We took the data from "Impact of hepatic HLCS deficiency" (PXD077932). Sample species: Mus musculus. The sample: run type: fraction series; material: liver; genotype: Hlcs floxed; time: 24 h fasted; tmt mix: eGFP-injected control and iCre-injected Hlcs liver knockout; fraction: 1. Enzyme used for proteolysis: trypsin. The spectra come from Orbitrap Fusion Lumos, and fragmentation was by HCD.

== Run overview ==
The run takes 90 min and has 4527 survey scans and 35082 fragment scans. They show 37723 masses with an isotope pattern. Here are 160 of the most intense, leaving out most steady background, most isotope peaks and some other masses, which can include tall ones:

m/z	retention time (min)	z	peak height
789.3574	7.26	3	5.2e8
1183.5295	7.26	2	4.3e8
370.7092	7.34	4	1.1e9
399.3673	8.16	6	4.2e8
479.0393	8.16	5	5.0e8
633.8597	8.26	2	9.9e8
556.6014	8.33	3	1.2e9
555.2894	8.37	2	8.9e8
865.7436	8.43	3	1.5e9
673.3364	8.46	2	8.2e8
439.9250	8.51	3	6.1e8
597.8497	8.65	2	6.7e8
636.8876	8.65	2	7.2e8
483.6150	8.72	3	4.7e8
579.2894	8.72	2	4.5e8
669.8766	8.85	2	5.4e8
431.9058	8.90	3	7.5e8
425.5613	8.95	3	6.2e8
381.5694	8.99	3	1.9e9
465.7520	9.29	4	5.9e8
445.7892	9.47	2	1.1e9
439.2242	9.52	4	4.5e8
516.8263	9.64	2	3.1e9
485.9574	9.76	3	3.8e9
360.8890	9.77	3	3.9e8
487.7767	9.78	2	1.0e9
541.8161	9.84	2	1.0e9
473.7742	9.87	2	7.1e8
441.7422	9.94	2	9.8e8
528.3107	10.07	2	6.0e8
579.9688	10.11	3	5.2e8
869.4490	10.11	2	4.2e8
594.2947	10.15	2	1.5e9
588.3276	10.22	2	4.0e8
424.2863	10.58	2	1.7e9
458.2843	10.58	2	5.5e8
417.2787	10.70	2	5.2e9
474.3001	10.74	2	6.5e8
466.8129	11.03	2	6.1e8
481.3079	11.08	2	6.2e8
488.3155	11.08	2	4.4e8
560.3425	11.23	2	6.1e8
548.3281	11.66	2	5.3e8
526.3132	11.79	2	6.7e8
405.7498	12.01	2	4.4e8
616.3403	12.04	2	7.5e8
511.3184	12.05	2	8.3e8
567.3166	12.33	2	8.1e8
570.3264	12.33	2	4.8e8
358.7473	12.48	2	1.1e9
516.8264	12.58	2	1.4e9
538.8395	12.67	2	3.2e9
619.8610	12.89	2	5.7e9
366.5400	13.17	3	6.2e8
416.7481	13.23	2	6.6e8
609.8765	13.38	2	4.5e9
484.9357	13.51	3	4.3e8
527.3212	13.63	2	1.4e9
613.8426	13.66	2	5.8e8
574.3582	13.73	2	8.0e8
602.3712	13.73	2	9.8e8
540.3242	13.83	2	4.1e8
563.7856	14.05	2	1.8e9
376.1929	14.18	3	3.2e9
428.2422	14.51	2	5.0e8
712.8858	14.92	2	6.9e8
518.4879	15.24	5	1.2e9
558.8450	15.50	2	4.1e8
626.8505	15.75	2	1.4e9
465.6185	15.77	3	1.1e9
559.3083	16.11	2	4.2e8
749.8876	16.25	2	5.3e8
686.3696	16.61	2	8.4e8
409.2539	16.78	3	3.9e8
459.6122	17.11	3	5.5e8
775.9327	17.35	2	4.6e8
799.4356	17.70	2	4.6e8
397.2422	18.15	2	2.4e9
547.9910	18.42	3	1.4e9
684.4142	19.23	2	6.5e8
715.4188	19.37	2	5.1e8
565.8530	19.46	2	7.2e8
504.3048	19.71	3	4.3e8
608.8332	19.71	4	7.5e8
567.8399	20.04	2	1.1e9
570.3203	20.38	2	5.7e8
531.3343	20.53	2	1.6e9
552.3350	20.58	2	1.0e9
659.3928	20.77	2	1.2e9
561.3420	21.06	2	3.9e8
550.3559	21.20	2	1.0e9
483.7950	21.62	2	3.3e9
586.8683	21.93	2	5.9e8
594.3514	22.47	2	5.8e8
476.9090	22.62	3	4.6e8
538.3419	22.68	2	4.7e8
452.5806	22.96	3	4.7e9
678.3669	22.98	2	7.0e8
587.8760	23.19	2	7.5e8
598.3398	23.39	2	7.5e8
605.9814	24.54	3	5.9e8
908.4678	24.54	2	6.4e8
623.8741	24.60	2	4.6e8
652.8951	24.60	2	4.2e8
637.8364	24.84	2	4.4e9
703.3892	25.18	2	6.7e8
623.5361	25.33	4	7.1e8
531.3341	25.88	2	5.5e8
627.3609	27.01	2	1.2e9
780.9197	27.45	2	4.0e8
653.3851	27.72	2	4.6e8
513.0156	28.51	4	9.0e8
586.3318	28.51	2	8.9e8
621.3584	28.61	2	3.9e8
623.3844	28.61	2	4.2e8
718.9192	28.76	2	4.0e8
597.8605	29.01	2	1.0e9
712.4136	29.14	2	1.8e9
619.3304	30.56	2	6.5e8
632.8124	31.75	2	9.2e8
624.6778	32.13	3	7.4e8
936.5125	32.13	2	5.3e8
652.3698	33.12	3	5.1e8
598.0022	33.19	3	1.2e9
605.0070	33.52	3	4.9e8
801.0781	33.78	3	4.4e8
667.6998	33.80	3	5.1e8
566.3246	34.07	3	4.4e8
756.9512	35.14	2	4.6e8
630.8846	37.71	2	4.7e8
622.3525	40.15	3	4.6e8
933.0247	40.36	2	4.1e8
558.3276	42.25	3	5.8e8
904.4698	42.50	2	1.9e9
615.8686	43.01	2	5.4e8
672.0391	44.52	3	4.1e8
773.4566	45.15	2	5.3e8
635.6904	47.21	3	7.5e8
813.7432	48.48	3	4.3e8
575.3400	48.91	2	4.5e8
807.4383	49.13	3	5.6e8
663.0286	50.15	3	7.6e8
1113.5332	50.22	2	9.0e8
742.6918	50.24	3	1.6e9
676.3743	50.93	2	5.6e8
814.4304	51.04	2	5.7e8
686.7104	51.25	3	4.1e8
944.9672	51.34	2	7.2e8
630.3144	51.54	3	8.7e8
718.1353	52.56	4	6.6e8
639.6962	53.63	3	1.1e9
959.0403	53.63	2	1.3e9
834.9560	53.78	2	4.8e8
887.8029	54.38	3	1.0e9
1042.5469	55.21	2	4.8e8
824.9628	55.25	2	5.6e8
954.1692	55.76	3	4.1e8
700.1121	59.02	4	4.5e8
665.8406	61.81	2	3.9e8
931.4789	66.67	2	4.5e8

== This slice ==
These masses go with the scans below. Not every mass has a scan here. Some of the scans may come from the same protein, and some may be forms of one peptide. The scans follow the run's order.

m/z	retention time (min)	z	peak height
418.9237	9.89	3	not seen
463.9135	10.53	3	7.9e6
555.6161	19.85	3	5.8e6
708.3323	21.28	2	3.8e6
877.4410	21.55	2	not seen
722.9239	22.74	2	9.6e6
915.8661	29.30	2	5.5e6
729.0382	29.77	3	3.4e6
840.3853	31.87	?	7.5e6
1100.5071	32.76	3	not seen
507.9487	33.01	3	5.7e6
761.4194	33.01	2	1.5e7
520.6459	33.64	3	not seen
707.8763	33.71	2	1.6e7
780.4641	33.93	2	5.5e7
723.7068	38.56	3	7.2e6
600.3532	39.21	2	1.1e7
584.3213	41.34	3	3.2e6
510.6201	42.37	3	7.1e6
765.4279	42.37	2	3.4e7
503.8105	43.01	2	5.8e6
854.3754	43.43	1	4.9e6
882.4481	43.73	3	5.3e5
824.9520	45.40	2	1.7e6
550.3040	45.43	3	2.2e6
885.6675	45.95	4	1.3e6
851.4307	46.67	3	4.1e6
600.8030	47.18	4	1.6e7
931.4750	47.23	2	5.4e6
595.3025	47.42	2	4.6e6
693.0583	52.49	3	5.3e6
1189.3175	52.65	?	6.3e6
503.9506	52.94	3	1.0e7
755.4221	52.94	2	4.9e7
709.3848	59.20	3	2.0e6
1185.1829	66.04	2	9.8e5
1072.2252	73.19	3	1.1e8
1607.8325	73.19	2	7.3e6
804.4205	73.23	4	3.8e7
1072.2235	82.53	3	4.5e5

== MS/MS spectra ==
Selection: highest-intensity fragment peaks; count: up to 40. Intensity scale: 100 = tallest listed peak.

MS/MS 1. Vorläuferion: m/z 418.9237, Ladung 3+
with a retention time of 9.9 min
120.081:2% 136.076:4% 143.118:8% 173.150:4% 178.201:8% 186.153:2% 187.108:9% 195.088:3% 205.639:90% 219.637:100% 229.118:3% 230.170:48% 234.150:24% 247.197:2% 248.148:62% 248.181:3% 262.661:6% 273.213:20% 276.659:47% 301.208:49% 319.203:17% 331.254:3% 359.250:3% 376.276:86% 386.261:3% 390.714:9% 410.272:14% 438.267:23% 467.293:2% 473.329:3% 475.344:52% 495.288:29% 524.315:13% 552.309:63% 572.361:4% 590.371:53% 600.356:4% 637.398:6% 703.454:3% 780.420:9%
Annotation: 376.276 y1 +K(tmt), 475.344 y2 +V, 590.371 y3 +D, 703.454 y4 +I, 301.208 b1 +(tmt)-A, 438.267 b2 +H, 219.637 b2^2, 495.288 b3 +G, 248.148 b3^2, 552.309 b4 +G, 276.659 b4^2, 780.420 b6 +ID, 390.714 b6^2, 359.250 y1-NH3, 572.361 y3-H2O, 273.213 a1, 410.272 a2, 467.293 a3, 524.315 a4, 195.088 HG internal, 229.118 ID internal, 230.170 tag ion
Rank 1: (tmt)-AHGGIDVK(tmt) (very strong)

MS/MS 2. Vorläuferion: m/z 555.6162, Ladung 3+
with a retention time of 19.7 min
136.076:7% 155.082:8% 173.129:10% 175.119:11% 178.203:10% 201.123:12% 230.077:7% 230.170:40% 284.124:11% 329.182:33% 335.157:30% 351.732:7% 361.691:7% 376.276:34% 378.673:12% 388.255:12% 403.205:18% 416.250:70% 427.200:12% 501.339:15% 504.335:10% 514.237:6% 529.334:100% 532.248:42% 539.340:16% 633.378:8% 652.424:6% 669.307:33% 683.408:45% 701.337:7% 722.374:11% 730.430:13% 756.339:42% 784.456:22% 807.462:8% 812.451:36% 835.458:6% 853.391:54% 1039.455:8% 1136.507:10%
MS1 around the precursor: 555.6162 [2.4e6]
Annotation: 175.119 y1 +R, 403.205 y3 +NN, 532.248 y4 +E, 669.307 y5 +H, 335.157 y5^2, 756.339 y6 +S, 378.673 y6^2, 853.391 y7 +P, 427.200 y7^2, 1039.455 y9 +GE, 1136.507 y10 +P, 416.250 b1 +(tmt)-W, 529.334 b2 +L, 683.408 b4 +PG, 812.451 b5 +E, 514.237 y4-H2O, 388.255 a1, 501.339 a2, 784.456 a5, 155.082 PG internal, 284.124 PGE internal, 230.170 tag ion
Rank 1: (tmt)-WLPGEPSHENNR (very strong)

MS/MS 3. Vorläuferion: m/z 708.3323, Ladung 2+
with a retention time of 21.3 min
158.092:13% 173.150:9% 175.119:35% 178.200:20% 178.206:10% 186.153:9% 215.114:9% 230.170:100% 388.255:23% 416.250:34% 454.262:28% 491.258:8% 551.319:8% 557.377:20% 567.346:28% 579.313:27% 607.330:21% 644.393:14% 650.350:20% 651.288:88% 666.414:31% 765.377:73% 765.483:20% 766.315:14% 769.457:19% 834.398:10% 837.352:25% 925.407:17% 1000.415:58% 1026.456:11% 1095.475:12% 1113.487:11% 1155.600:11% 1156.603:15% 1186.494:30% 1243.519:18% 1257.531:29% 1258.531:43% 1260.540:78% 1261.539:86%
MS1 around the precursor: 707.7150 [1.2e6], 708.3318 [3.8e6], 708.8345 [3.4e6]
Annotation: 175.119 y1 +R, 491.258 y5, 651.288 y6 +C(cam), 766.315 y7 +D, 837.352 y8 +A, 1000.415 y9 +Y, 416.250 b1 +(tmt)-W, 579.313 b2 +Y, 650.350 b3 +A, 765.377 b4 +D, 925.407 b5 +C(cam), 1026.456 b6 +T, 1113.487 b7 +S, 158.092 y1-NH3, 215.114 y2-NH3, 1095.475 b7-H2O, 388.255 a1, 551.319 a2, 230.170 tag ion
Rank 1: (tmt)-WYADC(cam)TSAGR (very strong)

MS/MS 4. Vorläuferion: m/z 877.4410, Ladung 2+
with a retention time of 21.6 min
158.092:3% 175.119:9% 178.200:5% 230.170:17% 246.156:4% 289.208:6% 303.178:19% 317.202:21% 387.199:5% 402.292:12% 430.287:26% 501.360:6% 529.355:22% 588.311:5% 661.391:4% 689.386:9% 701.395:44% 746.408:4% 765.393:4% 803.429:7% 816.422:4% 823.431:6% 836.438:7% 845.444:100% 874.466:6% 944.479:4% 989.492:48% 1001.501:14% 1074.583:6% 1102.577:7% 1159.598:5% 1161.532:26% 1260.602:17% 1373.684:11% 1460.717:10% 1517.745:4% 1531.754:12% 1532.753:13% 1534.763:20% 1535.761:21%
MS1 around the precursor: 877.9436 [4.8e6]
Annotation: 175.119 y1 +R, 246.156 y2 +A, 765.393 y7, 317.202 b1 +(tmt)-S, 430.287 b2 +L, 529.355 b3 +V, 689.386 b4 +C(cam), 746.408 b5 +G, 803.429 b6 +G, 874.466 b7 +A, 989.492 b8 +D, 1102.577 b9 +I, 1159.598 b10 +G, 158.092 y1-NH3, 588.311 y6-CH4SO, 701.395 y7-CH4SO, 816.422 y8-CH4SO, 944.479 y10-CH4SO, 1001.501 y11-CH4SO, 1161.532 y12-CH4SO, 1260.602 y13-CH4SO, 1373.684 y14-CH4SO, 289.208 a1, 402.292 a2, 501.360 a3, 661.391 a4, 1074.583 a9, 845.444 precursor-CH4SO^2, 230.170 tag ion
Rank 1: (tmt)-SLVC(cam)GGADIGTTM(ox)AR (very strong)

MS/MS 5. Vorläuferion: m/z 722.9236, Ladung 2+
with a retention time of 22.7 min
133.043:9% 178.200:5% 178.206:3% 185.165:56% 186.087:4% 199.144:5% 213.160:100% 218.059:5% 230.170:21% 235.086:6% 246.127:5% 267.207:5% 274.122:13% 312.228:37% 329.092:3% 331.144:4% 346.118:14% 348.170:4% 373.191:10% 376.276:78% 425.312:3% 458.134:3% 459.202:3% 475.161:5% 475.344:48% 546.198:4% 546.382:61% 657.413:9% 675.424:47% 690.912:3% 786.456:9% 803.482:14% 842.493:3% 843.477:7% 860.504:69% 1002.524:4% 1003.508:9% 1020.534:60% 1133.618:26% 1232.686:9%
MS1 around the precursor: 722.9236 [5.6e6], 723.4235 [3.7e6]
Annotation: 376.276 y1 +K(tmt), 475.344 y2 +V, 546.382 y3 +A, 675.424 y4 +E, 803.482 y5 +Q, 860.504 y6 +G, 1020.534 y7 +C(cam), 1133.618 y8 +L, 1232.686 y9 +V, 213.160 b2 +IV, 312.228 b3 +V, 425.312 b4 +L, 657.413 y4-H2O, 786.456 y5-NH3, 842.493 y6-H2O, 843.477 y6-NH3, 1002.524 y7-H2O, 1003.508 y7-NH3, 185.165 a2, 186.087 GQ internal, 199.144 VV internal, 218.059 C(cam)G internal, 246.127 LC(cam)-CO internal, 274.122 LC(cam) internal, 331.144 LC(cam)G internal, 346.118 C(cam)GQ internal, 373.191 VLC(cam) internal, 459.202 LC(cam)GQ internal, 475.161 C(cam)GQE internal, 133.043 imm. C(cam), 230.170 tag ion
Rank 1: IVVLC(cam)GQEAVK(tmt) (very strong)

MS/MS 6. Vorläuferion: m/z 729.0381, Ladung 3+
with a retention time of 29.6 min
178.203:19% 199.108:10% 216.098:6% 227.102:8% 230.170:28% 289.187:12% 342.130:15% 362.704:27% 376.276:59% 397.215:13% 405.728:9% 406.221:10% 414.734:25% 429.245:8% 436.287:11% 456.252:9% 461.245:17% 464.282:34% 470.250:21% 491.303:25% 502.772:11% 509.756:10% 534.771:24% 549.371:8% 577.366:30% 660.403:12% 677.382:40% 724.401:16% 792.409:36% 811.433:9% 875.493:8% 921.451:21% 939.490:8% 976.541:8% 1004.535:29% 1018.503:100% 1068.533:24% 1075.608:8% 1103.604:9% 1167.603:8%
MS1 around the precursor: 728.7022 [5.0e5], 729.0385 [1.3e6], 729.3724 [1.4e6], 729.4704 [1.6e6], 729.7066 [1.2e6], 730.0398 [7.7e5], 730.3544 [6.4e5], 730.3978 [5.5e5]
Annotation: 376.276 y1 +K(tmt), 491.303 y2 +D, 677.382 y3 +W, 792.409 y4 +D, 921.451 y5 +E, 1018.503 y6 +P, 509.756 y6^2, 464.282 b2 +(tmt)-PH, 577.366 b3 +L, 289.187 b3^2, 724.401 b4 +M(ox), 362.704 b4^2, 811.433 b5 +S, 406.221 b5^2, 939.490 b6 +Q, 470.250 b6^2, 1068.533 b7 +E, 534.771 b7^2, 1167.603 b8 +V, 660.403 b4-CH4SO, 397.215 b5-H2O^2, 875.493 b6-CH4SO, 461.245 b6-H2O^2, 1004.535 b7-CH4SO, 1103.604 b8-CH4SO, 436.287 a2, 549.371 a3, 199.108 PE-CO internal, 216.098 SQ internal, 227.102 PE internal, 342.130 PED internal, 230.170 tag ion
Rank 1: (tmt)-PHLM(ox)SQEVPEDWDK(tmt) (very strong)

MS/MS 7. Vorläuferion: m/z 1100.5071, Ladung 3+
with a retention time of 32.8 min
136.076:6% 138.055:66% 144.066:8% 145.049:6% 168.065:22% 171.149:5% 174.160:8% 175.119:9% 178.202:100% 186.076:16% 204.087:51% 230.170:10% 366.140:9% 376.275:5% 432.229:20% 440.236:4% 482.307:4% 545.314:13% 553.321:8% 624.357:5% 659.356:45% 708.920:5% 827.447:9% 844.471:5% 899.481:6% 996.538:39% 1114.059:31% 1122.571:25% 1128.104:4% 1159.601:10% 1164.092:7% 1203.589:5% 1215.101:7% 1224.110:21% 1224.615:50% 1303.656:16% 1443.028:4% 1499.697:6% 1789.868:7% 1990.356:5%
Annotation: 175.119 y1 +R, 440.236 y3 +HQ, 553.321 y4 +L, 624.357 y5 +A, 899.481 y7 +FQ, 996.538 y8 +P, 1159.601 y9 +Y, 1303.656 y11 +GS, 432.229 b2 +(tmt)-SD, 545.314 b3 +L, 659.356 b4 +N, 827.447 b6 +PA, 138.055 ox HexNAc fragment, 144.066 ox HexNAc fragment, 168.065 ox HexNAc-2H2O, 186.076 ox HexNAc-H2O, 204.087 ox HexNAc, 366.140 ox HexHexNAc, 1122.571 Y0^2, 1224.110 Y1^2, 136.076 imm. Y, 230.170 tag ion, 1224.615 Y1^2+i
Rank 1: (tmt)-SDLNPAN(HexNAc2Hex4)GSYPFQALHQR at M+1 (strong)

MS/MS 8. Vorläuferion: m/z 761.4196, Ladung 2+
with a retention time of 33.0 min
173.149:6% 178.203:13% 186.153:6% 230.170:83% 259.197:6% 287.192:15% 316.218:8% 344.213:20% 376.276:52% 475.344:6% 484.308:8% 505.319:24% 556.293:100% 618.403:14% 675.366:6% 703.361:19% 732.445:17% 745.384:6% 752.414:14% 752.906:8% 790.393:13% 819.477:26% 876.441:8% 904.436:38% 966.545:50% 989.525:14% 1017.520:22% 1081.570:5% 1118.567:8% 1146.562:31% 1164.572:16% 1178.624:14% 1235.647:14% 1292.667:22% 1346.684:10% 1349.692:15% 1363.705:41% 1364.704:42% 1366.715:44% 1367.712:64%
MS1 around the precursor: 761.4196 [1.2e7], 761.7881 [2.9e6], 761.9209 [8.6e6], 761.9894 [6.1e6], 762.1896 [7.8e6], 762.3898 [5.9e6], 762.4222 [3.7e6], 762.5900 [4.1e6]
Annotation: 376.276 y1 +K(tmt), 505.319 y2 +E, 618.403 y3 +L, 732.445 y4 +N, 819.477 y5 +S, 966.545 y6 +F, 1081.570 y7 +D, 1178.624 y8 +P, 1235.647 y9 +G, 287.192 b1 +(tmt)-G, 344.213 b2 +G, 556.293 b4 +PD, 703.361 b5 +F, 790.393 b6 +S, 904.436 b7 +N, 1017.520 b8 +L, 1146.562 b9 +E, 259.197 a1, 316.218 a2, 675.366 a5, 876.441 a7, 989.525 a8, 1118.567 a9, 752.414 precursor-H2O^2, 752.906 precursor-NH3^2, 230.170 tag ion
Rank 1: (tmt)-GGPDFSNLEK(tmt) (very strong)

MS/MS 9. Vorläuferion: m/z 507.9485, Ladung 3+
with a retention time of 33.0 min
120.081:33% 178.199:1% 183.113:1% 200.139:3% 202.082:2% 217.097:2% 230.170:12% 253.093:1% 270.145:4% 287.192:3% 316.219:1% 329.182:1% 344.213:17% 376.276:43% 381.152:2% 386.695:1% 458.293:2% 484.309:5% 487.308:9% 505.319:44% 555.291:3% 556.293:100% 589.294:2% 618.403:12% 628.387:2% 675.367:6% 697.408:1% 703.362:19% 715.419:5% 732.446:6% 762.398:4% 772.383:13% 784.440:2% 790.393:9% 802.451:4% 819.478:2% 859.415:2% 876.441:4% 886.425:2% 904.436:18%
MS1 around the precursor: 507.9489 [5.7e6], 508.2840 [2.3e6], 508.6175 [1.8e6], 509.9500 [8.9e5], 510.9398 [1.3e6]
Same neutral mass as scan 8, at another charge and at about the same time. The peaks in common include that scan's b5, b6, b7, y1, y2, y3, y4 and y5.
Annotation: 376.276 y1 +K(tmt), 505.319 y2 +E, 618.403 y3 +L, 732.446 y4 +N, 819.478 y5 +S, 287.192 b1 +(tmt)-G, 344.213 b2 +G, 556.293 b4 +PD, 703.362 b5 +F, 790.393 b6 +S, 904.436 b7 +N, 487.308 y2-H2O, 715.419 y4-NH3, 802.451 y5-NH3, 772.383 b6-H2O, 886.425 b7-H2O, 316.219 a2, 675.367 a5, 762.398 a6, 876.441 a7, 202.082 SN internal, 120.081 imm. F, 230.170 tag ion
Rank 1: (tmt)-GGPDFSNLEK(tmt) (very strong)

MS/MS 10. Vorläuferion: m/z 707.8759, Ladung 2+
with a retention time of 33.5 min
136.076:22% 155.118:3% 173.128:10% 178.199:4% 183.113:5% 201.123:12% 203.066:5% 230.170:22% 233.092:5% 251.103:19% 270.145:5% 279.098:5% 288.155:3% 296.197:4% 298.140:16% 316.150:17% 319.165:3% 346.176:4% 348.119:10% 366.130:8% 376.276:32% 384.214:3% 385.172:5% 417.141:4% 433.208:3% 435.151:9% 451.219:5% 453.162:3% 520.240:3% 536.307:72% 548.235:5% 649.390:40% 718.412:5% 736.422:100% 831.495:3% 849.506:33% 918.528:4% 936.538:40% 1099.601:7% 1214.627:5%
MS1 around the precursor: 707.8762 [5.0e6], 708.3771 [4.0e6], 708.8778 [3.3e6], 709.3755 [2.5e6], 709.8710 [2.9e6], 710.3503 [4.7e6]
Annotation: 376.276 y1 +K(tmt), 536.307 y2 +C(cam), 649.390 y3 +L, 736.422 y4 +S, 849.506 y5 +L, 936.538 y6 +S, 1099.601 y7 +Y, 1214.627 y8 +D, 201.123 b2 +LS, 316.150 b3 +D, 718.412 y4-H2O, 831.495 y5-H2O, 918.528 y6-H2O, 183.113 b2-H2O, 298.140 b3-H2O, 548.235 b5-H2O, 173.128 a2, 288.155 a3, 203.066 SD internal, 233.092 YS-H2O internal, 251.103 YS internal, 279.098 DY internal, 348.119 SDY-H2O internal, 366.130 SDY internal, 451.219 YSLS internal, 453.162 SDYS internal, 136.076 imm. Y, 230.170 tag ion
Rank 1: LSDYSLSLC(cam)K(tmt) (very strong)

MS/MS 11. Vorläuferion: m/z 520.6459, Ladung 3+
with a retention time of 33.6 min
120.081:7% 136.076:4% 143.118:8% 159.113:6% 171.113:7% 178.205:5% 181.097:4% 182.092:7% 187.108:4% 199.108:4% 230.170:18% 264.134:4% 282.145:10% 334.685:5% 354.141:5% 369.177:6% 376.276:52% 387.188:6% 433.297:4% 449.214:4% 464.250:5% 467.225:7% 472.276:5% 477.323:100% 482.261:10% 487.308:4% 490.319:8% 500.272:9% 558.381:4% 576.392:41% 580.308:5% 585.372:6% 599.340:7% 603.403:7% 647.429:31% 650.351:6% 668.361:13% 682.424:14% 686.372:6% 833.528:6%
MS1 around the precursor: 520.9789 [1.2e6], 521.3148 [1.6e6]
Annotation: 376.276 y1 +K(tmt), 477.323 y2 +T, 576.392 y3 +V, 647.429 y4 +A, 833.528 y6 +SV, 558.381 y3-H2O, 143.118 VA-CO internal, 159.113 VS-CO internal, 171.113 VA internal, 181.097 PT-H2O internal, 187.108 VS internal, 199.108 PT internal, 387.188 PTTS internal, 500.272 PTTSL internal, 599.340 PTTSLV internal, 230.170 tag ion
Rank 1: GAPTTSLVSVAVTK(tmt) (strong)

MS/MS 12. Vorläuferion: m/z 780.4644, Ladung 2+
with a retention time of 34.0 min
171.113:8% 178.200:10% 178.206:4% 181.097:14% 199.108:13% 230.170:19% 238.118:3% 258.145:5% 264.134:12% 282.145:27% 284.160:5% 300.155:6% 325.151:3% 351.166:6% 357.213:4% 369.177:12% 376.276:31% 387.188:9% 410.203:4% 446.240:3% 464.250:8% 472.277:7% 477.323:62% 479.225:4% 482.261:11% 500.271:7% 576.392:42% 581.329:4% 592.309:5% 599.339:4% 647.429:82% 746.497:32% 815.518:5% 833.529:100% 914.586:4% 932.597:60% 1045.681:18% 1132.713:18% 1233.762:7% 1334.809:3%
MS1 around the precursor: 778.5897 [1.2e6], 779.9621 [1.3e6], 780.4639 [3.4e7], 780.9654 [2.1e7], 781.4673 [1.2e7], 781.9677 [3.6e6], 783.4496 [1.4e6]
The same neutral mass as scan 11, in a different charge state and at about the same time. Shared peaks include that scan's y1, y2, y3, y4 and y6.
Annotation: 376.276 y1 +K(tmt), 477.323 y2 +T, 576.392 y3 +V, 647.429 y4 +A, 746.497 y5 +V, 833.529 y6 +S, 932.597 y7 +V, 1045.681 y8 +L, 1132.713 y9 +S, 1233.762 y10 +T, 1334.809 y11 +T, 815.518 y6-H2O, 914.586 y7-H2O, 410.203 b5-H2O, 171.113 VA internal, 181.097 PT-H2O internal, 199.108 PT internal, 258.145 SVA internal, 282.145 PTT-H2O internal, 300.155 PTT internal, 357.213 VSVA internal, 387.188 PTTS internal, 500.271 PTTSL internal, 599.339 PTTSLV internal, 230.170 tag ion
Rank 1: GAPTTSLVSVAVTK(tmt) (very strong)

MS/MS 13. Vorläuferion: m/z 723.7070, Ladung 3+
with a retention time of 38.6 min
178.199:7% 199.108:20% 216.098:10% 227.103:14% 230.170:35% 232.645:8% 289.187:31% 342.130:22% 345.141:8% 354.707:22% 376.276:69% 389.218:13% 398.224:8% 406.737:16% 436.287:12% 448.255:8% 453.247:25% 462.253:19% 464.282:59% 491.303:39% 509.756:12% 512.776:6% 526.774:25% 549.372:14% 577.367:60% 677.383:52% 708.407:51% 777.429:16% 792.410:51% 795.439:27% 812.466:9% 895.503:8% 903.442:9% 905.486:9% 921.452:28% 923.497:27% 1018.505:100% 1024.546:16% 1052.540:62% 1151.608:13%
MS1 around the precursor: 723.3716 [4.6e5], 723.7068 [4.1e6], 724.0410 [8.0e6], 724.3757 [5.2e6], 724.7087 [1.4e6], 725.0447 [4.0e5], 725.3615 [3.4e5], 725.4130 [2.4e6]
Compared with scan 6, this peptide measures about 15.99 Da lighter. The peaks in common include that scan's b3^2, y1, y2, y3, y4, y5, y6 and y6^2. Moved by the same mass, divided by the ion's charge: scan 6's b4 to 708.407, b4^2 to 354.707, b5 to 795.439, b5^2 to 398.224, b6 to 923.497.
Annotation: 376.276 y1 +K(tmt), 491.303 y2 +D, 677.383 y3 +W, 792.410 y4 +D, 921.452 y5 +E, 1018.505 y6 +P, 509.756 y6^2, 464.282 b2 +(tmt)-PH, 232.645 b2^2, 577.367 b3 +L, 289.187 b3^2, 708.407 b4 +M, 354.707 b4^2, 795.439 b5 +S, 398.224 b5^2, 923.497 b6 +Q, 462.253 b6^2, 1052.540 b7 +E, 526.774 b7^2, 1151.608 b8 +V, 903.442 y5-H2O, 777.429 b5-H2O, 389.218 b5-H2O^2, 905.486 b6-H2O, 453.247 b6-H2O^2, 436.287 a2, 549.372 a3, 895.503 a6, 1024.546 a7, 199.108 PE-CO internal, 216.098 SQ internal, 227.103 PE internal, 342.130 PED internal, 345.141 SQE internal, 230.170 tag ion
Rank 1: (tmt)-PHLMSQEVPEDWDK(tmt) (very strong)

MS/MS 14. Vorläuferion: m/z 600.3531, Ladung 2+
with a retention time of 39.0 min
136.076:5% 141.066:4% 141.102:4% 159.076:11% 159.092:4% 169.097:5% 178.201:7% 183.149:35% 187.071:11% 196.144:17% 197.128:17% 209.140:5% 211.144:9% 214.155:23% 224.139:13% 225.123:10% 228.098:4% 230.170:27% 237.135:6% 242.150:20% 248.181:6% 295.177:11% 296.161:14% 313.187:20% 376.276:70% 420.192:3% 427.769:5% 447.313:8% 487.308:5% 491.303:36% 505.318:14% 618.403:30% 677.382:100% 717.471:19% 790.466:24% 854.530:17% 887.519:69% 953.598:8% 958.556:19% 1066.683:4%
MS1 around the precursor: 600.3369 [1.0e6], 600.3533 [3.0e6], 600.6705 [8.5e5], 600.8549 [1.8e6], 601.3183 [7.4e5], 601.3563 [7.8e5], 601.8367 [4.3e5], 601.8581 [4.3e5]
Annotation: 376.276 y1 +K(tmt), 491.303 y2 +D, 677.382 y3 +W, 790.466 y4 +I, 887.519 y5 +P, 958.556 y6 +A, 242.150 b2 +QL, 313.187 b3 +A, 224.139 b2-H2O, 225.123 b2-NH3, 295.177 b3-H2O, 296.161 b3-NH3, 505.318 b5-H2O, 214.155 a2, 141.102 AP-CO internal, 169.097 AP internal, 183.149 PI-CO internal, 211.144 PI internal, 159.092 imm. W, 230.170 tag ion
Rank 1: QLAPIWDK(tmt) (very strong)

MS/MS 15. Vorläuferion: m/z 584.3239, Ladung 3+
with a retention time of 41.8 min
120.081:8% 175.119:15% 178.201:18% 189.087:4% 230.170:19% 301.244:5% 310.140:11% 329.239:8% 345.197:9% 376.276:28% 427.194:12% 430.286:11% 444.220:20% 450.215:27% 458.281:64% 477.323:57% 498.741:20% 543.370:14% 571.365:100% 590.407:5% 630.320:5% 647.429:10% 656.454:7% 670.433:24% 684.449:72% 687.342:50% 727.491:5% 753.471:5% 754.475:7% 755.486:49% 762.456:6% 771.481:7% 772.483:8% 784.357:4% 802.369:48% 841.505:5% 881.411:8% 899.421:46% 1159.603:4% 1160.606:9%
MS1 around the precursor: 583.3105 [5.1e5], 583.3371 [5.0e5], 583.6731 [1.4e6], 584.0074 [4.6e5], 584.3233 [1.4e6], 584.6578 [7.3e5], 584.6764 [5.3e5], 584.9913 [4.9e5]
Annotation: 175.119 y1 +R, 444.220 y4 +PGD, 630.320 y6 +SV, 687.342 y7 +G, 802.369 y8 +N(deam), 899.421 y9 +P, 450.215 y9^2, 498.741 y10^2 +P, 329.239 b1 +(tmt)-V, 458.281 b2 +E, 571.365 b3 +I, 684.449 b4 +L, 755.486 b5 +A, 427.194 y4-NH3, 784.357 y8-H2O, 881.411 y9-H2O, 301.244 a1, 430.286 a2, 543.370 a3, 656.454 a4, 727.491 a5, 310.140 PPN(deam) internal, 230.170 tag ion
Rank 1: (tmt)-VEILAPPN(deam)GSVPGDR (very strong)

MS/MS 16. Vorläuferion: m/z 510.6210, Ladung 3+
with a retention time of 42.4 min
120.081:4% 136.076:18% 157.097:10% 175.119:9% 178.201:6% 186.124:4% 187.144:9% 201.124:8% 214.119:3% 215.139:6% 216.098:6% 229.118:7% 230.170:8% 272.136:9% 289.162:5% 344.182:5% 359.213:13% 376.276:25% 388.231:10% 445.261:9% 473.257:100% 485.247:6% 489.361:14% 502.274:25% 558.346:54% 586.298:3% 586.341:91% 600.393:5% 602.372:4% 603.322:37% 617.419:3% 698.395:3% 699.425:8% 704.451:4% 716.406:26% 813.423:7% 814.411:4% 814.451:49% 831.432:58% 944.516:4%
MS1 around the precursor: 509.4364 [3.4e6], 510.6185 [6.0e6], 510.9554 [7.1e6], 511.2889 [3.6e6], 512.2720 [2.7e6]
Annotation: 175.119 y1 +R, 289.162 y2 +N, 388.231 y3 +V, 502.274 y4 +N, 603.322 y5 +T, 716.406 y6 +L, 831.432 y7 +D, 944.516 y8 +I, 359.213 b1 +(tmt)-E, 473.257 b2 +N, 586.341 b3 +I, 699.425 b4 +I, 814.451 b5 +D, 272.136 y2-NH3, 485.247 y4-NH3, 586.298 y5-NH3, 698.395 y6-H2O, 813.423 y7-H2O, 814.411 y7-NH3, 445.261 a2, 558.346 a3, 186.124 NV-CO internal, 187.144 LT-CO internal, 201.124 ID-CO internal, 214.119 NV internal, 215.139 LT internal, 216.098 TN internal, 229.118 ID internal, 230.170 tag ion
Rank 1: (tmt)-ENIIDLTNVNR (very strong)

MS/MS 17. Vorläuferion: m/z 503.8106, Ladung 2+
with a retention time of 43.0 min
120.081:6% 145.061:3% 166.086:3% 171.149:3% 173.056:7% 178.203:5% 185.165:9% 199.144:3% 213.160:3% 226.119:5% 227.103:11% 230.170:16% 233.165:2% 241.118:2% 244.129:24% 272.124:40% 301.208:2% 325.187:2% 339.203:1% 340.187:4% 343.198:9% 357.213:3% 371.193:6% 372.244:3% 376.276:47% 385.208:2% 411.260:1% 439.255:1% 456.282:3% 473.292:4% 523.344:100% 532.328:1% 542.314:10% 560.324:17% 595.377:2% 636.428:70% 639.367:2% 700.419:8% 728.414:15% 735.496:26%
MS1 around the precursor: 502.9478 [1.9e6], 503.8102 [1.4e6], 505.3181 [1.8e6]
Annotation: 376.276 y1 +K(tmt), 523.344 y2 +F, 636.428 y3 +L, 735.496 y4 +V, 173.056 b2 +DG, 272.124 b3 +V, 371.193 b4 +V, 145.061 a2, 244.129 a3, 343.198 a4, 171.149 VV-CO internal, 185.165 VL-CO internal, 199.144 VV internal, 213.160 VL internal, 120.081 imm. F, 230.170 tag ion
Rank 1: DGVVLFK(tmt) (strong)

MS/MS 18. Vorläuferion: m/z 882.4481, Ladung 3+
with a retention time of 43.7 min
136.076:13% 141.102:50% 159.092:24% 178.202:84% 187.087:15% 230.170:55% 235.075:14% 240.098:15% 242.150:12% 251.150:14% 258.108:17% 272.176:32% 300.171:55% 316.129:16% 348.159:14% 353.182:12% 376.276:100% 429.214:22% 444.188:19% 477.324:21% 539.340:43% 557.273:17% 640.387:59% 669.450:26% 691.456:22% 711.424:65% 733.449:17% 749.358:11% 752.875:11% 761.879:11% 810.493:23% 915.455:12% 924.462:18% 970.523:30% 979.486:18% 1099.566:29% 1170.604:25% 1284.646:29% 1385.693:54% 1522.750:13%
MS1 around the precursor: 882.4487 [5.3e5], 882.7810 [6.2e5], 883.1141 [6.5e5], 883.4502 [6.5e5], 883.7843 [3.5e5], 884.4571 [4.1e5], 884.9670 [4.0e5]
Annotation: 376.276 y1 +K(tmt), 539.340 y2 +Y, 640.387 y3 +T, 711.424 y4 +A, 810.493 y5 +V, 970.523 y6 +C(cam), 1099.566 y7 +E, 1170.604 y8 +A, 1284.646 y9 +N, 1385.693 y10 +T, 1522.750 y11 +H, 761.879 y11^2, 924.462 y14^2 +PDL, 300.171 b2 +IW, 429.214 b3 +E, 557.273 b4 +Q, 752.875 y11-H2O^2, 915.455 y14-H2O^2, 979.486 y15-H2O^2, 272.176 a2, 240.098 EQ-H2O internal, 242.150 QI internal, 251.150 LH internal, 258.108 EQ internal, 316.129 WE internal, 444.188 WEQ internal, 136.076 imm. Y, 159.092 imm. W, 230.170 tag ion
Rank 1: IWEQIQPDLHTNAEC(cam)VATYK(tmt) (very strong)

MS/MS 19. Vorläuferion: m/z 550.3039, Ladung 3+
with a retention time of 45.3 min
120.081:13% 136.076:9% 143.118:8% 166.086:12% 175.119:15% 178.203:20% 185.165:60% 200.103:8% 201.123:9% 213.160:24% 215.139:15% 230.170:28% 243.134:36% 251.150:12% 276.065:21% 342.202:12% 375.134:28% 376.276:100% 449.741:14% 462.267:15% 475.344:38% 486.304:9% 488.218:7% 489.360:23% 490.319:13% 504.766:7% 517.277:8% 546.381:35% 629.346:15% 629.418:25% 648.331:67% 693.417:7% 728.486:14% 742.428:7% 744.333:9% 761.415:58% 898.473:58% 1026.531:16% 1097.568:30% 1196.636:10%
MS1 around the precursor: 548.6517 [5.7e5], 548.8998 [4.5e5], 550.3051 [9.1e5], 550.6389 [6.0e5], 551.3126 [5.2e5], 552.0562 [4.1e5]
Annotation: 376.276 y1 +K(tmt), 475.344 y2 +V, 546.381 y3 +A, 693.417 y4 +M(ox), 276.065 b2 +C(cam)D, 375.134 b3 +V, 488.218 b4 +I, 744.333 b7 +AQG, 629.418 y4-CH4SO, 728.486 y5-CH4SO, 230.170 tag ion
Rank 1: C(cam)DVIAQGIVM(ox)AVK(tmt) (very strong)

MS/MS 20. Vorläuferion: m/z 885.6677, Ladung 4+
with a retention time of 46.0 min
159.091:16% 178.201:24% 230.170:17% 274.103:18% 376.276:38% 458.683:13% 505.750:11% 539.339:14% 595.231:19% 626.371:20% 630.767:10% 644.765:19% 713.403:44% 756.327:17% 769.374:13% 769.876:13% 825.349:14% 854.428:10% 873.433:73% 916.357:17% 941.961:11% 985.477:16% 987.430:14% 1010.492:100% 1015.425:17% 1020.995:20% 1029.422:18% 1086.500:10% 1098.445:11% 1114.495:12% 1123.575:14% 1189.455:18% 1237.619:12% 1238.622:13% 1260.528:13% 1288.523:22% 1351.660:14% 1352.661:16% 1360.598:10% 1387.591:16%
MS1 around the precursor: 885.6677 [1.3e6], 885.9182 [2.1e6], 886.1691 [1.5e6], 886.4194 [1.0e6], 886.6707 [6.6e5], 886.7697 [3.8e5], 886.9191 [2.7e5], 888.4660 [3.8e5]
Annotation: 376.276 y1 +K(tmt), 539.339 y2 +Y, 626.371 y3 +S, 713.403 y4 +S, 873.433 y5 +C(cam), 1010.492 y6 +H, 505.750 y6^2, 1123.575 y7 +I, 1237.619 y8 +N, 1351.660 y9 +N, 769.374 y10^2 +W, 854.428 y12^2 +GL, 274.103 b3 +TGD, 1029.422 b10, 1189.455 b11 +C(cam), 595.231 b11^2, 1288.523 b12 +V, 644.765 b12^2, 1387.591 b13 +V, 1260.528 a12, 159.091 imm. W, 230.170 tag ion, 769.876 y10^2+i, 1238.622 y8+i, 1352.661 y9+i
Rank 1: TGDPSGERNDC(cam)VVLASSSGLWNNIHC(cam)SSYK(tmt) (very strong)

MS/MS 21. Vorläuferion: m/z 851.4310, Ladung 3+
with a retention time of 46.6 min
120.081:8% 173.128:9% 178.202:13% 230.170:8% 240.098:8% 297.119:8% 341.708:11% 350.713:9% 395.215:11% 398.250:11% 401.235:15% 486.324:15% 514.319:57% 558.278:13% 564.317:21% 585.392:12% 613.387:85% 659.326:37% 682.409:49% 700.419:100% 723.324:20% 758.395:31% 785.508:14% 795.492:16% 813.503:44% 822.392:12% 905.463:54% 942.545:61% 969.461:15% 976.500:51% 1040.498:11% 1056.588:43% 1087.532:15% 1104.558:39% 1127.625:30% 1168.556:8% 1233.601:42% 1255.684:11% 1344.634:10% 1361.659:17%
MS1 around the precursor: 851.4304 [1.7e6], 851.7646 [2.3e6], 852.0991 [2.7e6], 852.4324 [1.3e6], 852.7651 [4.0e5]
Annotation: 723.324 y5, 822.392 y6 +V, 969.461 y7 +F, 1040.498 y8 +A, 1168.556 y9 +Q, 401.235 b2 +(tmt)-GN, 514.319 b3 +L, 613.387 b4 +V, 700.419 b5 +S, 813.503 b6 +I, 942.545 b7 +E, 1056.588 b8 +N, 1127.625 b9 +A, 1255.684 b10 +Q, 395.215 y3-CH4SO, 558.278 y4-CH4SO, 659.326 y5-CH4SO, 758.395 y6-CH4SO, 905.463 y7-CH4SO, 976.500 y8-CH4SO, 1104.558 y9-CH4SO, 1233.601 y10-CH4SO, 1361.659 y11-CH4SO, 682.409 b5-H2O, 795.492 b6-H2O, 486.324 a3, 585.392 a4, 785.508 a6, 120.081 imm. F, 230.170 tag ion
Rank 1: (tmt)-GNLVSIENAQEQAFVTYHM(ox)R (very strong)

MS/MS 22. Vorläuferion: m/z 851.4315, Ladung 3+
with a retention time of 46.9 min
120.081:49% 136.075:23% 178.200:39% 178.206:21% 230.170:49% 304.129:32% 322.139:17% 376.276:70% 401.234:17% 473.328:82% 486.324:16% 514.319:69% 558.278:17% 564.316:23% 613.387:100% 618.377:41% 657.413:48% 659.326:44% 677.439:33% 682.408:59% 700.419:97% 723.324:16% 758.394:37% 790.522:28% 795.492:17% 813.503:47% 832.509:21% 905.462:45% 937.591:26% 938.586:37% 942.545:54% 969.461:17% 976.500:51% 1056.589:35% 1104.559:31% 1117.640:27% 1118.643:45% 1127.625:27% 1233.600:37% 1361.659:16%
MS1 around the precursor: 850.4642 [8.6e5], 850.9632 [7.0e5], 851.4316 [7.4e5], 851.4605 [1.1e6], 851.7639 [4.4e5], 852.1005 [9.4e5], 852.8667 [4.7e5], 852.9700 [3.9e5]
Same precursor as scan 21 and at about the same time. The peaks in common include that scan's b4, b5, b6, b7, b8, b9, y5 and y7.
Annotation: 723.324 y5, 969.461 y7 +FV, 401.234 b2 +(tmt)-GN, 514.319 b3 +L, 613.387 b4 +V, 700.419 b5 +S, 813.503 b6 +I, 942.545 b7 +E, 1056.589 b8 +N, 1127.625 b9 +A, 558.278 y4-CH4SO, 659.326 y5-CH4SO, 758.394 y6-CH4SO, 905.462 y7-CH4SO, 976.500 y8-CH4SO, 1104.559 y9-CH4SO, 1233.600 y10-CH4SO, 1361.659 y11-CH4SO, 682.408 b5-H2O, 795.492 b6-H2O, 486.324 a3, 120.081 imm. F, 136.075 imm. Y, 230.170 tag ion
Rank 1: (tmt)-GNLVSIENAQEQAFVTYHM(ox)R (very strong)

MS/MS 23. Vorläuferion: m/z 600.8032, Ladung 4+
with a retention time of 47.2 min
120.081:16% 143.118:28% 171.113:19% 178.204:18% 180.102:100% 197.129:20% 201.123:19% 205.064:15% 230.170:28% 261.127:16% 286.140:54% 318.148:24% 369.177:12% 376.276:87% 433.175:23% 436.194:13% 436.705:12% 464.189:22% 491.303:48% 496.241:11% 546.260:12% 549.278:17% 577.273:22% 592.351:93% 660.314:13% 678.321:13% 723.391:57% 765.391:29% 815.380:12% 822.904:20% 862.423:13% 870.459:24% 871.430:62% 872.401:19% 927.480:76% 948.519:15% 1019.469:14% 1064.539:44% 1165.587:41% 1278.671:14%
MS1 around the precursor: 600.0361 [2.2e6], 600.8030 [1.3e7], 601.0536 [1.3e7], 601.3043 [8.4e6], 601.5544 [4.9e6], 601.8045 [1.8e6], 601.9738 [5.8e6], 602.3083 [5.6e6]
Annotation: 376.276 y1 +K(tmt), 491.303 y2 +D, 592.351 y3 +T, 723.391 y4 +M, 870.459 y5 +F, 927.480 y6 +G, 1064.539 y7 +H, 1165.587 y8 +T, 1278.671 y9 +L, 765.391 y12^2 +GGH, 822.904 y13^2 +D, 261.127 b2 +IM(ox), 318.148 b3 +G, 546.260 b5 +LD, 871.430 b8 +LPD, 862.423 y14-H2O^2, 197.129 b2-CH4SO, 143.118 GL-CO internal, 171.113 GL internal, 205.064 M(ox)G internal, 286.140 GLD internal, 433.175 M(ox)GLD internal, 464.189 PDGGH internal, 577.273 PDGGHL internal, 120.081 imm. F, 230.170 tag ion
Rank 1: IM(ox)GLDLPDGGHLTHGFMTDK(tmt) (very strong)

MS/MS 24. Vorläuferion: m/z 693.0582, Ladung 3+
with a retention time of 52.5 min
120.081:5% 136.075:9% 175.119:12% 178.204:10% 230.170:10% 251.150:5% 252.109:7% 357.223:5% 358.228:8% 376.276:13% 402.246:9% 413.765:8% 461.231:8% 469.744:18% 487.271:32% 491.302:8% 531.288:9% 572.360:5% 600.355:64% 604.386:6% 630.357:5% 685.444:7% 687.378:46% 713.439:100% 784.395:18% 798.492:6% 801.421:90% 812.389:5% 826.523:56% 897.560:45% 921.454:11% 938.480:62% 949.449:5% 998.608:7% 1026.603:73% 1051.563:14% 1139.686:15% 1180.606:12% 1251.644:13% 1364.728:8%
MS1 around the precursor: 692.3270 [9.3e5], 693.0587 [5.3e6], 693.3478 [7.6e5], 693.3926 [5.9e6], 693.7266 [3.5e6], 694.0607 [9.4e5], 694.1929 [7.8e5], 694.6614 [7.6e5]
Annotation: 175.119 y1 +R, 402.246 y3 +QV, 531.288 y4 +E, 630.357 y5 +V, 687.378 y6 +G, 801.421 y7 +N, 938.480 y8 +H, 469.744 y8^2, 1051.563 y9 +I, 1180.606 y10 +E, 1251.644 y11 +A, 1364.728 y12 +L, 358.228 b1 +(tmt)-Q, 487.271 b2 +E, 600.355 b3 +L, 713.439 b4 +I, 826.523 b5 +L, 897.560 b6 +A, 1026.603 b7 +E, 1139.686 b8 +I, 784.395 y7-NH3, 921.454 y8-NH3, 461.231 y8-NH3^2, 572.360 a3, 685.444 a4, 998.608 a7, 251.150 IH internal, 252.109 HN internal, 230.170 tag ion
Rank 1: (tmt)-QELILAEIHNGVEQVR (very strong)

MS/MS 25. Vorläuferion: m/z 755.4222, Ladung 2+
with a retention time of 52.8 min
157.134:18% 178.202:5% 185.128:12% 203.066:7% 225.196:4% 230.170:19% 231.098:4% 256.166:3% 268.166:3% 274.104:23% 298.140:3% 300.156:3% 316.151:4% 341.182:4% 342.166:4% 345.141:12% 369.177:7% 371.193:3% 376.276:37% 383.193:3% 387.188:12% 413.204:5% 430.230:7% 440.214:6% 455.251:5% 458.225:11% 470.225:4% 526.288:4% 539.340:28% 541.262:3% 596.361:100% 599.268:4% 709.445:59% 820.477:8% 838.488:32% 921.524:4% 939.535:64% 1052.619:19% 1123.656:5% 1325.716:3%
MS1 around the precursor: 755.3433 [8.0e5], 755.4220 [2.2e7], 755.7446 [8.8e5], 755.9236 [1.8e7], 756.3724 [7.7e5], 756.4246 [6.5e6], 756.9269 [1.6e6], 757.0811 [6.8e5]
Annotation: 376.276 y1 +K(tmt), 539.340 y2 +Y, 596.361 y3 +G, 709.445 y4 +L, 838.488 y5 +E, 939.535 y6 +T, 1052.619 y7 +L, 1123.656 y8 +A, 1325.716 y10 +SD, 185.128 b2 +AL, 387.188 b4 +SD, 458.225 b5 +A, 820.477 y5-H2O, 921.524 y6-H2O, 369.177 b4-H2O, 440.214 b5-H2O, 157.134 a2, 430.230 a5, 203.066 SD internal, 231.098 TE internal, 274.104 SDA internal, 298.140 LSD-H2O internal, 300.156 DAL internal, 316.151 LSD internal, 230.170 tag ion
Rank 1: ALSDALTELGYK(tmt) (very strong)

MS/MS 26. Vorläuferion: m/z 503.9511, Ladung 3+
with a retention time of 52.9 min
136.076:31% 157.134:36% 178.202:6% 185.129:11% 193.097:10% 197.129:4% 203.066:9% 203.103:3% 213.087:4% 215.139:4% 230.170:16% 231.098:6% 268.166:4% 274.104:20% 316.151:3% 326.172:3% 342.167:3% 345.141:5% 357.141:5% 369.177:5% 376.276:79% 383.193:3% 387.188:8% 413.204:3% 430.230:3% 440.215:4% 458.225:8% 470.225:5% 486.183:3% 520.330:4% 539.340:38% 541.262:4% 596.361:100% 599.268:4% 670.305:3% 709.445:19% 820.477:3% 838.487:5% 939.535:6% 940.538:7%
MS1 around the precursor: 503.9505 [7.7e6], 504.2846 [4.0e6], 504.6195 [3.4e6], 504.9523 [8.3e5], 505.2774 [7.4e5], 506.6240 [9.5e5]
The same neutral mass as scan 25, in a different charge state and at about the same time. Recurring here: scan 25's b4, b5, y1, y2, y3, y4, y5 and y6.
Annotation: 376.276 y1 +K(tmt), 539.340 y2 +Y, 596.361 y3 +G, 709.445 y4 +L, 838.487 y5 +E, 939.535 y6 +T, 185.129 b2 +AL, 387.188 b4 +SD, 458.225 b5 +A, 820.477 y5-H2O, 369.177 b4-H2O, 440.215 b5-H2O, 157.134 a2, 430.230 a5, 197.129 LT-H2O internal, 203.066 SD internal, 203.103 TE-CO internal, 213.087 TE-H2O internal, 215.139 LT internal, 231.098 TE internal, 274.104 SDA internal, 316.151 LSD internal, 136.076 imm. Y, 230.170 tag ion, 940.538 y6+i
Rank 1: ALSDALTELGYK(tmt) (very strong)

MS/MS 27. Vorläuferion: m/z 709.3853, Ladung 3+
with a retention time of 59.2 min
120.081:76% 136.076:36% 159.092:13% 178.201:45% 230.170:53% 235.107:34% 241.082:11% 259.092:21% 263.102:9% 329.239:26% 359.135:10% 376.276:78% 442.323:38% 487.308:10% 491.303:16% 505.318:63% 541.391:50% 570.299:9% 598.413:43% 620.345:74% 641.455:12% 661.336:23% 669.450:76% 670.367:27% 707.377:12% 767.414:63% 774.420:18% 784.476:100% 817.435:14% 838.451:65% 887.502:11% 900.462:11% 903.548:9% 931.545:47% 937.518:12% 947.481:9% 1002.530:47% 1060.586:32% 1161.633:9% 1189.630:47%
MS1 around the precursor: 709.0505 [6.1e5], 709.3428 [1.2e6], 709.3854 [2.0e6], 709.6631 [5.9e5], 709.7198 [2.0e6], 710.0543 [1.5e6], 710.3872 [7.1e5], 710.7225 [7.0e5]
Annotation: 376.276 y1 +K(tmt), 505.318 y2 +E, 620.345 y3 +D, 767.414 y4 +F, 838.451 y5 +A, 937.518 y6 +V, 329.239 b1 +(tmt)-V, 442.323 b2 +L, 541.391 b3 +V, 598.413 b4 +G, 669.450 b5 +A, 784.476 b6 +N(deam), 931.545 b7 +F, 1060.586 b8 +E, 1189.630 b9 +E, 487.308 y2-H2O, 641.455 a5, 903.548 a7, 1161.633 a9, 235.107 N(deam)F-CO internal, 241.082 EE-H2O internal, 259.092 EE internal, 263.102 N(deam)F internal, 120.081 imm. F, 230.170 tag ion
Rank 1: (tmt)-VLVGAN(deam)FEEVAFDEK(tmt) (very strong)

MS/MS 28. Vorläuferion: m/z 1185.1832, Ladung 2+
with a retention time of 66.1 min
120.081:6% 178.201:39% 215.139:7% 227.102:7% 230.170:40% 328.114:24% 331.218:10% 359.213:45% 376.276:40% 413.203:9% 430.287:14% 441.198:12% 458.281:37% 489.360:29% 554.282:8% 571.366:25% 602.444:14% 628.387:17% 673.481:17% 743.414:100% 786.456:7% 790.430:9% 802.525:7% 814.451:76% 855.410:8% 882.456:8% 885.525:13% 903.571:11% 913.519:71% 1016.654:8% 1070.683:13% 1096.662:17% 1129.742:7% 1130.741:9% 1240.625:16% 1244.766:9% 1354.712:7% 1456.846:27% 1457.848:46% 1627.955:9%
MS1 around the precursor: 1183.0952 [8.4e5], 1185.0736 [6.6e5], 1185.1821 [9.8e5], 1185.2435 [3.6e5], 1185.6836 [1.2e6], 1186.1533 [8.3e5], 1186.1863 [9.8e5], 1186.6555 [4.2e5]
Annotation: 376.276 y1 +K(tmt), 489.360 y2 +L, 602.444 y3 +I, 673.481 y4 +A, 802.525 y5 +E, 903.571 y6 +T, 1016.654 y7 +L, 1129.742 y8 +I, 1244.766 y9 +D, 1456.846 y11 +PD, 359.213 b1 +(tmt)-E, 458.281 b2 +V, 571.366 b3 +L, 628.387 b4 +G, 743.414 b5 +D, 814.451 b6 +A, 913.519 b7 +V, 1240.625 b10 +PDD, 331.218 a1, 430.287 a2, 786.456 a6, 885.525 a7, 215.139 LT internal, 328.114 PDD internal, 441.198 PDDI internal, 554.282 PDDIL internal, 230.170 tag ion, 1130.741 y8+i, 1457.848 y11+i
Rank 1: (tmt)-EVLGDAVPDDILTEAILK(tmt) (very strong)

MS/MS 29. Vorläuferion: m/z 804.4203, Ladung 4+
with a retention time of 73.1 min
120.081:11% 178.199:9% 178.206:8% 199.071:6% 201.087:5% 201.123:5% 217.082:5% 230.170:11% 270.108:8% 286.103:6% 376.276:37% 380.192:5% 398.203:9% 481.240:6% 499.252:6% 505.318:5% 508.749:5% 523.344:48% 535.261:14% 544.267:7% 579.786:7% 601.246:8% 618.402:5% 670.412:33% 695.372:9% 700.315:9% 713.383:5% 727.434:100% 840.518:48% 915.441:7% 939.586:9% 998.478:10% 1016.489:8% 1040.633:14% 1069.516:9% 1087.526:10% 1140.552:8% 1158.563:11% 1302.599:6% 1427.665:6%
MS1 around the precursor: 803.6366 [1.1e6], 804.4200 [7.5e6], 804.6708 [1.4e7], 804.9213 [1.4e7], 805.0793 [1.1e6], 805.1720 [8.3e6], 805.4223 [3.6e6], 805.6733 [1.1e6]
Annotation: 376.276 y1 +K(tmt), 523.344 y2 +F, 670.412 y3 +F, 727.434 y4 +G, 840.518 y5 +I, 939.586 y6 +V, 1040.633 y7 +T, 398.203 b5, 499.252 b6 +T, 713.383 b8 +TL, 915.441 b10 +SD, 1016.489 b11 +T, 1087.526 b12 +A, 1158.563 b13 +A, 380.192 b5-H2O, 481.240 b6-H2O, 695.372 b8-H2O, 998.478 b11-H2O, 1069.516 b12-H2O, 1140.552 b13-H2O, 1427.665 b16-H2O, 199.071 DT-H2O internal, 201.087 AE internal, 201.123 LS internal, 217.082 DT internal, 120.081 imm. F, 230.170 tag ion
Rank 1: TGPAATTLSDTAAAESLVDSSEVTVIGFFK(tmt) (strong)

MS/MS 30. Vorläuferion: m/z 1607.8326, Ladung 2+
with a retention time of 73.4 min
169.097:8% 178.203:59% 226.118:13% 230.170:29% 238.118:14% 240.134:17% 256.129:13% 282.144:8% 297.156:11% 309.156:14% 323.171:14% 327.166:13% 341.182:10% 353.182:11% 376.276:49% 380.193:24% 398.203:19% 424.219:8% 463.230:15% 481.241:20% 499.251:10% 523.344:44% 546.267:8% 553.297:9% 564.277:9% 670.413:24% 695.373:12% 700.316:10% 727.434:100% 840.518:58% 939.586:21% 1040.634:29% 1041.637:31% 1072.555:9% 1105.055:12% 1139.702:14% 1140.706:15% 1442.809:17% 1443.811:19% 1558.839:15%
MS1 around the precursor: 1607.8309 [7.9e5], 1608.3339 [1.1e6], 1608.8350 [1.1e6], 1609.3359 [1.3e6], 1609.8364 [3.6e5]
The same neutral mass as scan 29, at another charge and at about the same time. The peaks in common include scan 29's b6, y1, y2, y3, y4, y5, y6 and y7.
Annotation: 376.276 y1 +K(tmt), 523.344 y2 +F, 670.413 y3 +F, 727.434 y4 +G, 840.518 y5 +I, 939.586 y6 +V, 1040.634 y7 +T, 1139.702 y8 +V, 1442.809 y11 +SSE, 256.129 b3 +TGP, 327.166 b4 +A, 398.203 b5 +A, 499.251 b6 +T, 238.118 b3-H2O, 309.156 b4-H2O, 380.193 b5-H2O, 481.241 b6-H2O, 695.373 b8-H2O, 169.097 PA internal, 226.118 GPA internal, 240.134 PAA internal, 297.156 GPAA internal, 341.182 PAAT internal, 230.170 tag ion, 1041.637 y7+i, 1140.706 y8+i, 1443.811 y11+i
Rank 1: TGPAATTLSDTAAAESLVDSSEVTVIGFFK(tmt) (strong)

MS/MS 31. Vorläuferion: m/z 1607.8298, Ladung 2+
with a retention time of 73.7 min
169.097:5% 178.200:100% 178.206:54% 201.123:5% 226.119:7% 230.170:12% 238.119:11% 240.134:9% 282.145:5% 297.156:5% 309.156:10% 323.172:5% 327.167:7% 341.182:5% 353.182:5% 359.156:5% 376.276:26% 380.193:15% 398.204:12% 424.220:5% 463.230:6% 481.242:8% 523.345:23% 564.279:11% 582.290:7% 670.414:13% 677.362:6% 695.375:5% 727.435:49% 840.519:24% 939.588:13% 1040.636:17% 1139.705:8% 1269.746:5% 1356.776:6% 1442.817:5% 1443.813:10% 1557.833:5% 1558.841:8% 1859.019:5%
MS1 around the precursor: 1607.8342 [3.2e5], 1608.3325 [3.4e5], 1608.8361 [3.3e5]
Same precursor as scan 30 and at about the same time. Recurring here: that scan's y2, y3, y4, y5, y6, y7, y8 and y11.
Annotation: 376.276 y1 +K(tmt), 523.345 y2 +F, 670.414 y3 +F, 727.435 y4 +G, 840.519 y5 +I, 939.588 y6 +V, 1040.636 y7 +T, 1139.705 y8 +V, 1442.817 y11 +SSE, 1557.833 y12 +D, 327.167 b4, 398.204 b5 +A, 238.119 b3-H2O, 309.156 b4-H2O, 380.193 b5-H2O, 481.242 b6-H2O, 582.290 b7-H2O, 695.375 b8-H2O, 169.097 PA internal, 201.123 LS internal, 226.119 GPA internal, 240.134 PAA internal, 297.156 GPAA internal, 341.182 PAAT internal, 359.156 DTAA internal, 230.170 tag ion, 1558.841 y12+i
Rank 1: TGPAATTLSDTAAAESLVDSSEVTVIGFFK(tmt) (strong)

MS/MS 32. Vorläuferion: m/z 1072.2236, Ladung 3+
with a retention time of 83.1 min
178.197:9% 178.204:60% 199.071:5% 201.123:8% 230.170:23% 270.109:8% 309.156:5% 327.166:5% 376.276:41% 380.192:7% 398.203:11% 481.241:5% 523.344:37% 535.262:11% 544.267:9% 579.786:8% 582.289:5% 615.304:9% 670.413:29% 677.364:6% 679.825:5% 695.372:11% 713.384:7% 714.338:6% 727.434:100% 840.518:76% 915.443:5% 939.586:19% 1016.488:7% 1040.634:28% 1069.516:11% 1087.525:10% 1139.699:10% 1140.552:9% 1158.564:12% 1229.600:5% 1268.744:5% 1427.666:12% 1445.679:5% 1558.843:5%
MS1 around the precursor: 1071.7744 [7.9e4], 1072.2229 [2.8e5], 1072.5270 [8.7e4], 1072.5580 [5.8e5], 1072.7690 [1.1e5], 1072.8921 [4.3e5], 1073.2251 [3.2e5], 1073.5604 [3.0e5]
The same neutral mass as scan 30, in a different charge state, but 10 min later. The peaks in common include that scan's y1, y2, y3, y4, y5, y6, y7 and y8.
Annotation: 376.276 y1 +K(tmt), 523.344 y2 +F, 670.413 y3 +F, 727.434 y4 +G, 840.518 y5 +I, 939.586 y6 +V, 1040.634 y7 +T, 1139.699 y8 +V, 1268.744 y9 +E, 327.166 b4, 398.203 b5 +A, 713.384 b8 +TTL, 915.443 b10 +SD, 1016.488 b11 +T, 1087.525 b12 +A, 1158.564 b13 +A, 1229.600 b14 +A, 1445.679 b16 +ES, 309.156 b4-H2O, 380.192 b5-H2O, 481.241 b6-H2O, 582.289 b7-H2O, 695.372 b8-H2O, 1069.516 b12-H2O, 1140.552 b13-H2O, 1427.666 b16-H2O, 201.123 LS internal, 230.170 tag ion
Rank 1: TGPAATTLSDTAAAESLVDSSEVTVIGFFK(tmt) (very strong)

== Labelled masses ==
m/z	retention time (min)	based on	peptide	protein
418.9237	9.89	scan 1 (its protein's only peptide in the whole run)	(tmt)-AHGGIDVK(tmt)	Plbd2 (rests on one peptide)
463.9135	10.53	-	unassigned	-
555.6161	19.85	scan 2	(tmt)-WLPGEPSHENNR	Mrc1
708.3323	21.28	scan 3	(tmt)-WYADC(cam)TSAGR	Mrc1
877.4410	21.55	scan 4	(tmt)-SLVC(cam)GGADIGTTM(ox)AR	Aldh7a1
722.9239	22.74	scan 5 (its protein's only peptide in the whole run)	IVVLC(cam)GQEAVK(tmt)	Cyp2a5 (rests on one peptide)
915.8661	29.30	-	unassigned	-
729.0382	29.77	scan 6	(tmt)-PHLM(ox)SQEVPEDWDK(tmt)	P4hb
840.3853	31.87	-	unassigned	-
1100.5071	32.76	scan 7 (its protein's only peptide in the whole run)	(tmt)-SDLNPAN(HexNAc2Hex4)GSYPFQALHQR at M+1	Plbd2 (rests on one peptide)
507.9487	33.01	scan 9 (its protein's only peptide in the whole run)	(tmt)-GGPDFSNLEK(tmt)	Nudcd2 (rests on one peptide)
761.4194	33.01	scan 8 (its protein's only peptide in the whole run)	(tmt)-GGPDFSNLEK(tmt)	Nudcd2 (rests on one peptide)
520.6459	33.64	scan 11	GAPTTSLVSVAVTK(tmt)	Aldh7a1
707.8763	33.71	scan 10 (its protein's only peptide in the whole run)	LSDYSLSLC(cam)K(tmt)	Ugt2b35 (rests on one peptide)
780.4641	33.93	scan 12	GAPTTSLVSVAVTK(tmt)	Aldh7a1
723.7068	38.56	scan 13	(tmt)-PHLMSQEVPEDWDK(tmt)	P4hb
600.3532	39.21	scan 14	QLAPIWDK(tmt)	P4hb
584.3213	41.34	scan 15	(tmt)-VEILAPPN(deam)GSVPGDR	Aimp1
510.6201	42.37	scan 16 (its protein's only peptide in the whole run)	(tmt)-ENIIDLTNVNR	Mup3 (rests on one peptide)
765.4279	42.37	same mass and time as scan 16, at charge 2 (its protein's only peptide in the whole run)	(tmt)-ENIIDLTNVNR	Mup3 (rests on one peptide)
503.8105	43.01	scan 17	DGVVLFK(tmt)	P4hb
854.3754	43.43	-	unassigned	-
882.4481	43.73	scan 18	IWEQIQPDLHTNAEC(cam)VATYK(tmt)	Aimp1
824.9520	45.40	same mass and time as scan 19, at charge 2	C(cam)DVIAQGIVM(ox)AVK(tmt)	Sucla2
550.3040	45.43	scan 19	C(cam)DVIAQGIVM(ox)AVK(tmt)	Sucla2
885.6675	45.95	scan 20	TGDPSGERNDC(cam)VVLASSSGLWNNIHC(cam)SSYK(tmt)	Mrc1
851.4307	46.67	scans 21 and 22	(tmt)-GNLVSIENAQEQAFVTYHM(ox)R	Mrc1
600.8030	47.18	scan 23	IM(ox)GLDLPDGGHLTHGFMTDK(tmt)	Shmt1
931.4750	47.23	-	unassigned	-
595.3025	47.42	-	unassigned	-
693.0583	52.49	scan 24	(tmt)-QELILAEIHNGVEQVR	Aimp1
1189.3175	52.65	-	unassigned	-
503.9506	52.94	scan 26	ALSDALTELGYK(tmt)	Shmt1
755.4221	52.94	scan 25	ALSDALTELGYK(tmt)	Shmt1
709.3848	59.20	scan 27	(tmt)-VLVGAN(deam)FEEVAFDEK(tmt)	P4hb
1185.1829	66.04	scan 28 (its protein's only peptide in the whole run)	(tmt)-EVLGDAVPDDILTEAILK(tmt)	Hbs1l (rests on one peptide)
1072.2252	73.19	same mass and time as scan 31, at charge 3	TGPAATTLSDTAAAESLVDSSEVTVIGFFK(tmt)	P4hb
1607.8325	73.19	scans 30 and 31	TGPAATTLSDTAAAESLVDSSEVTVIGFFK(tmt)	P4hb
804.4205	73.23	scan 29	TGPAATTLSDTAAAESLVDSSEVTVIGFFK(tmt)	P4hb
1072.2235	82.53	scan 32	TGPAATTLSDTAAAESLVDSSEVTVIGFFK(tmt)	P4hb

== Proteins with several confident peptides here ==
- Scans 1 and 7: 2 peptides of Putative phospholipase B-like 2 (Plbd2, Q3TCN2). These scans cover residues 514-539 of its 594 residues.
- Scans 2, 3, 20, 21 and 22: 4 peptides of Macrophage mannose receptor 1 (Mrc1, Q61830). These scans cover residues 178-187, 448-459, 981-1000 and 1321-1350 of its 1456 residues.
- Scans 4, 11 and 12: 2 peptides of Alpha-aminoadipic semialdehyde dehydrogenase (Aldh7a1, Q9DBF1). These scans cover residues 219-232 and 249-263 of its 539 residues.
- Scans 6, 13, 14, 17, 27, 29, 30, 31 and 32: 5 peptides of Protein disulfide-isomerase (P4hb, P09103). These scans cover residues 135-164, 203-209, 355-368, 373-387 and 404-411 of its 509 residues.
- Scans 15, 18 and 24: 3 peptides of Aminoacyl tRNA synthase complex-interacting multifunctional protein 1 (Aimp1, P31230). These scans cover residues 64-79, 234-248 and 268-287 of its 310 residues.
- Scans 23, 25 and 26: 2 peptides of Serine hydroxymethyltransferase, cytosolic (Shmt1, P50431). These scans cover residues 132-151 and 331-342 of its 478 residues.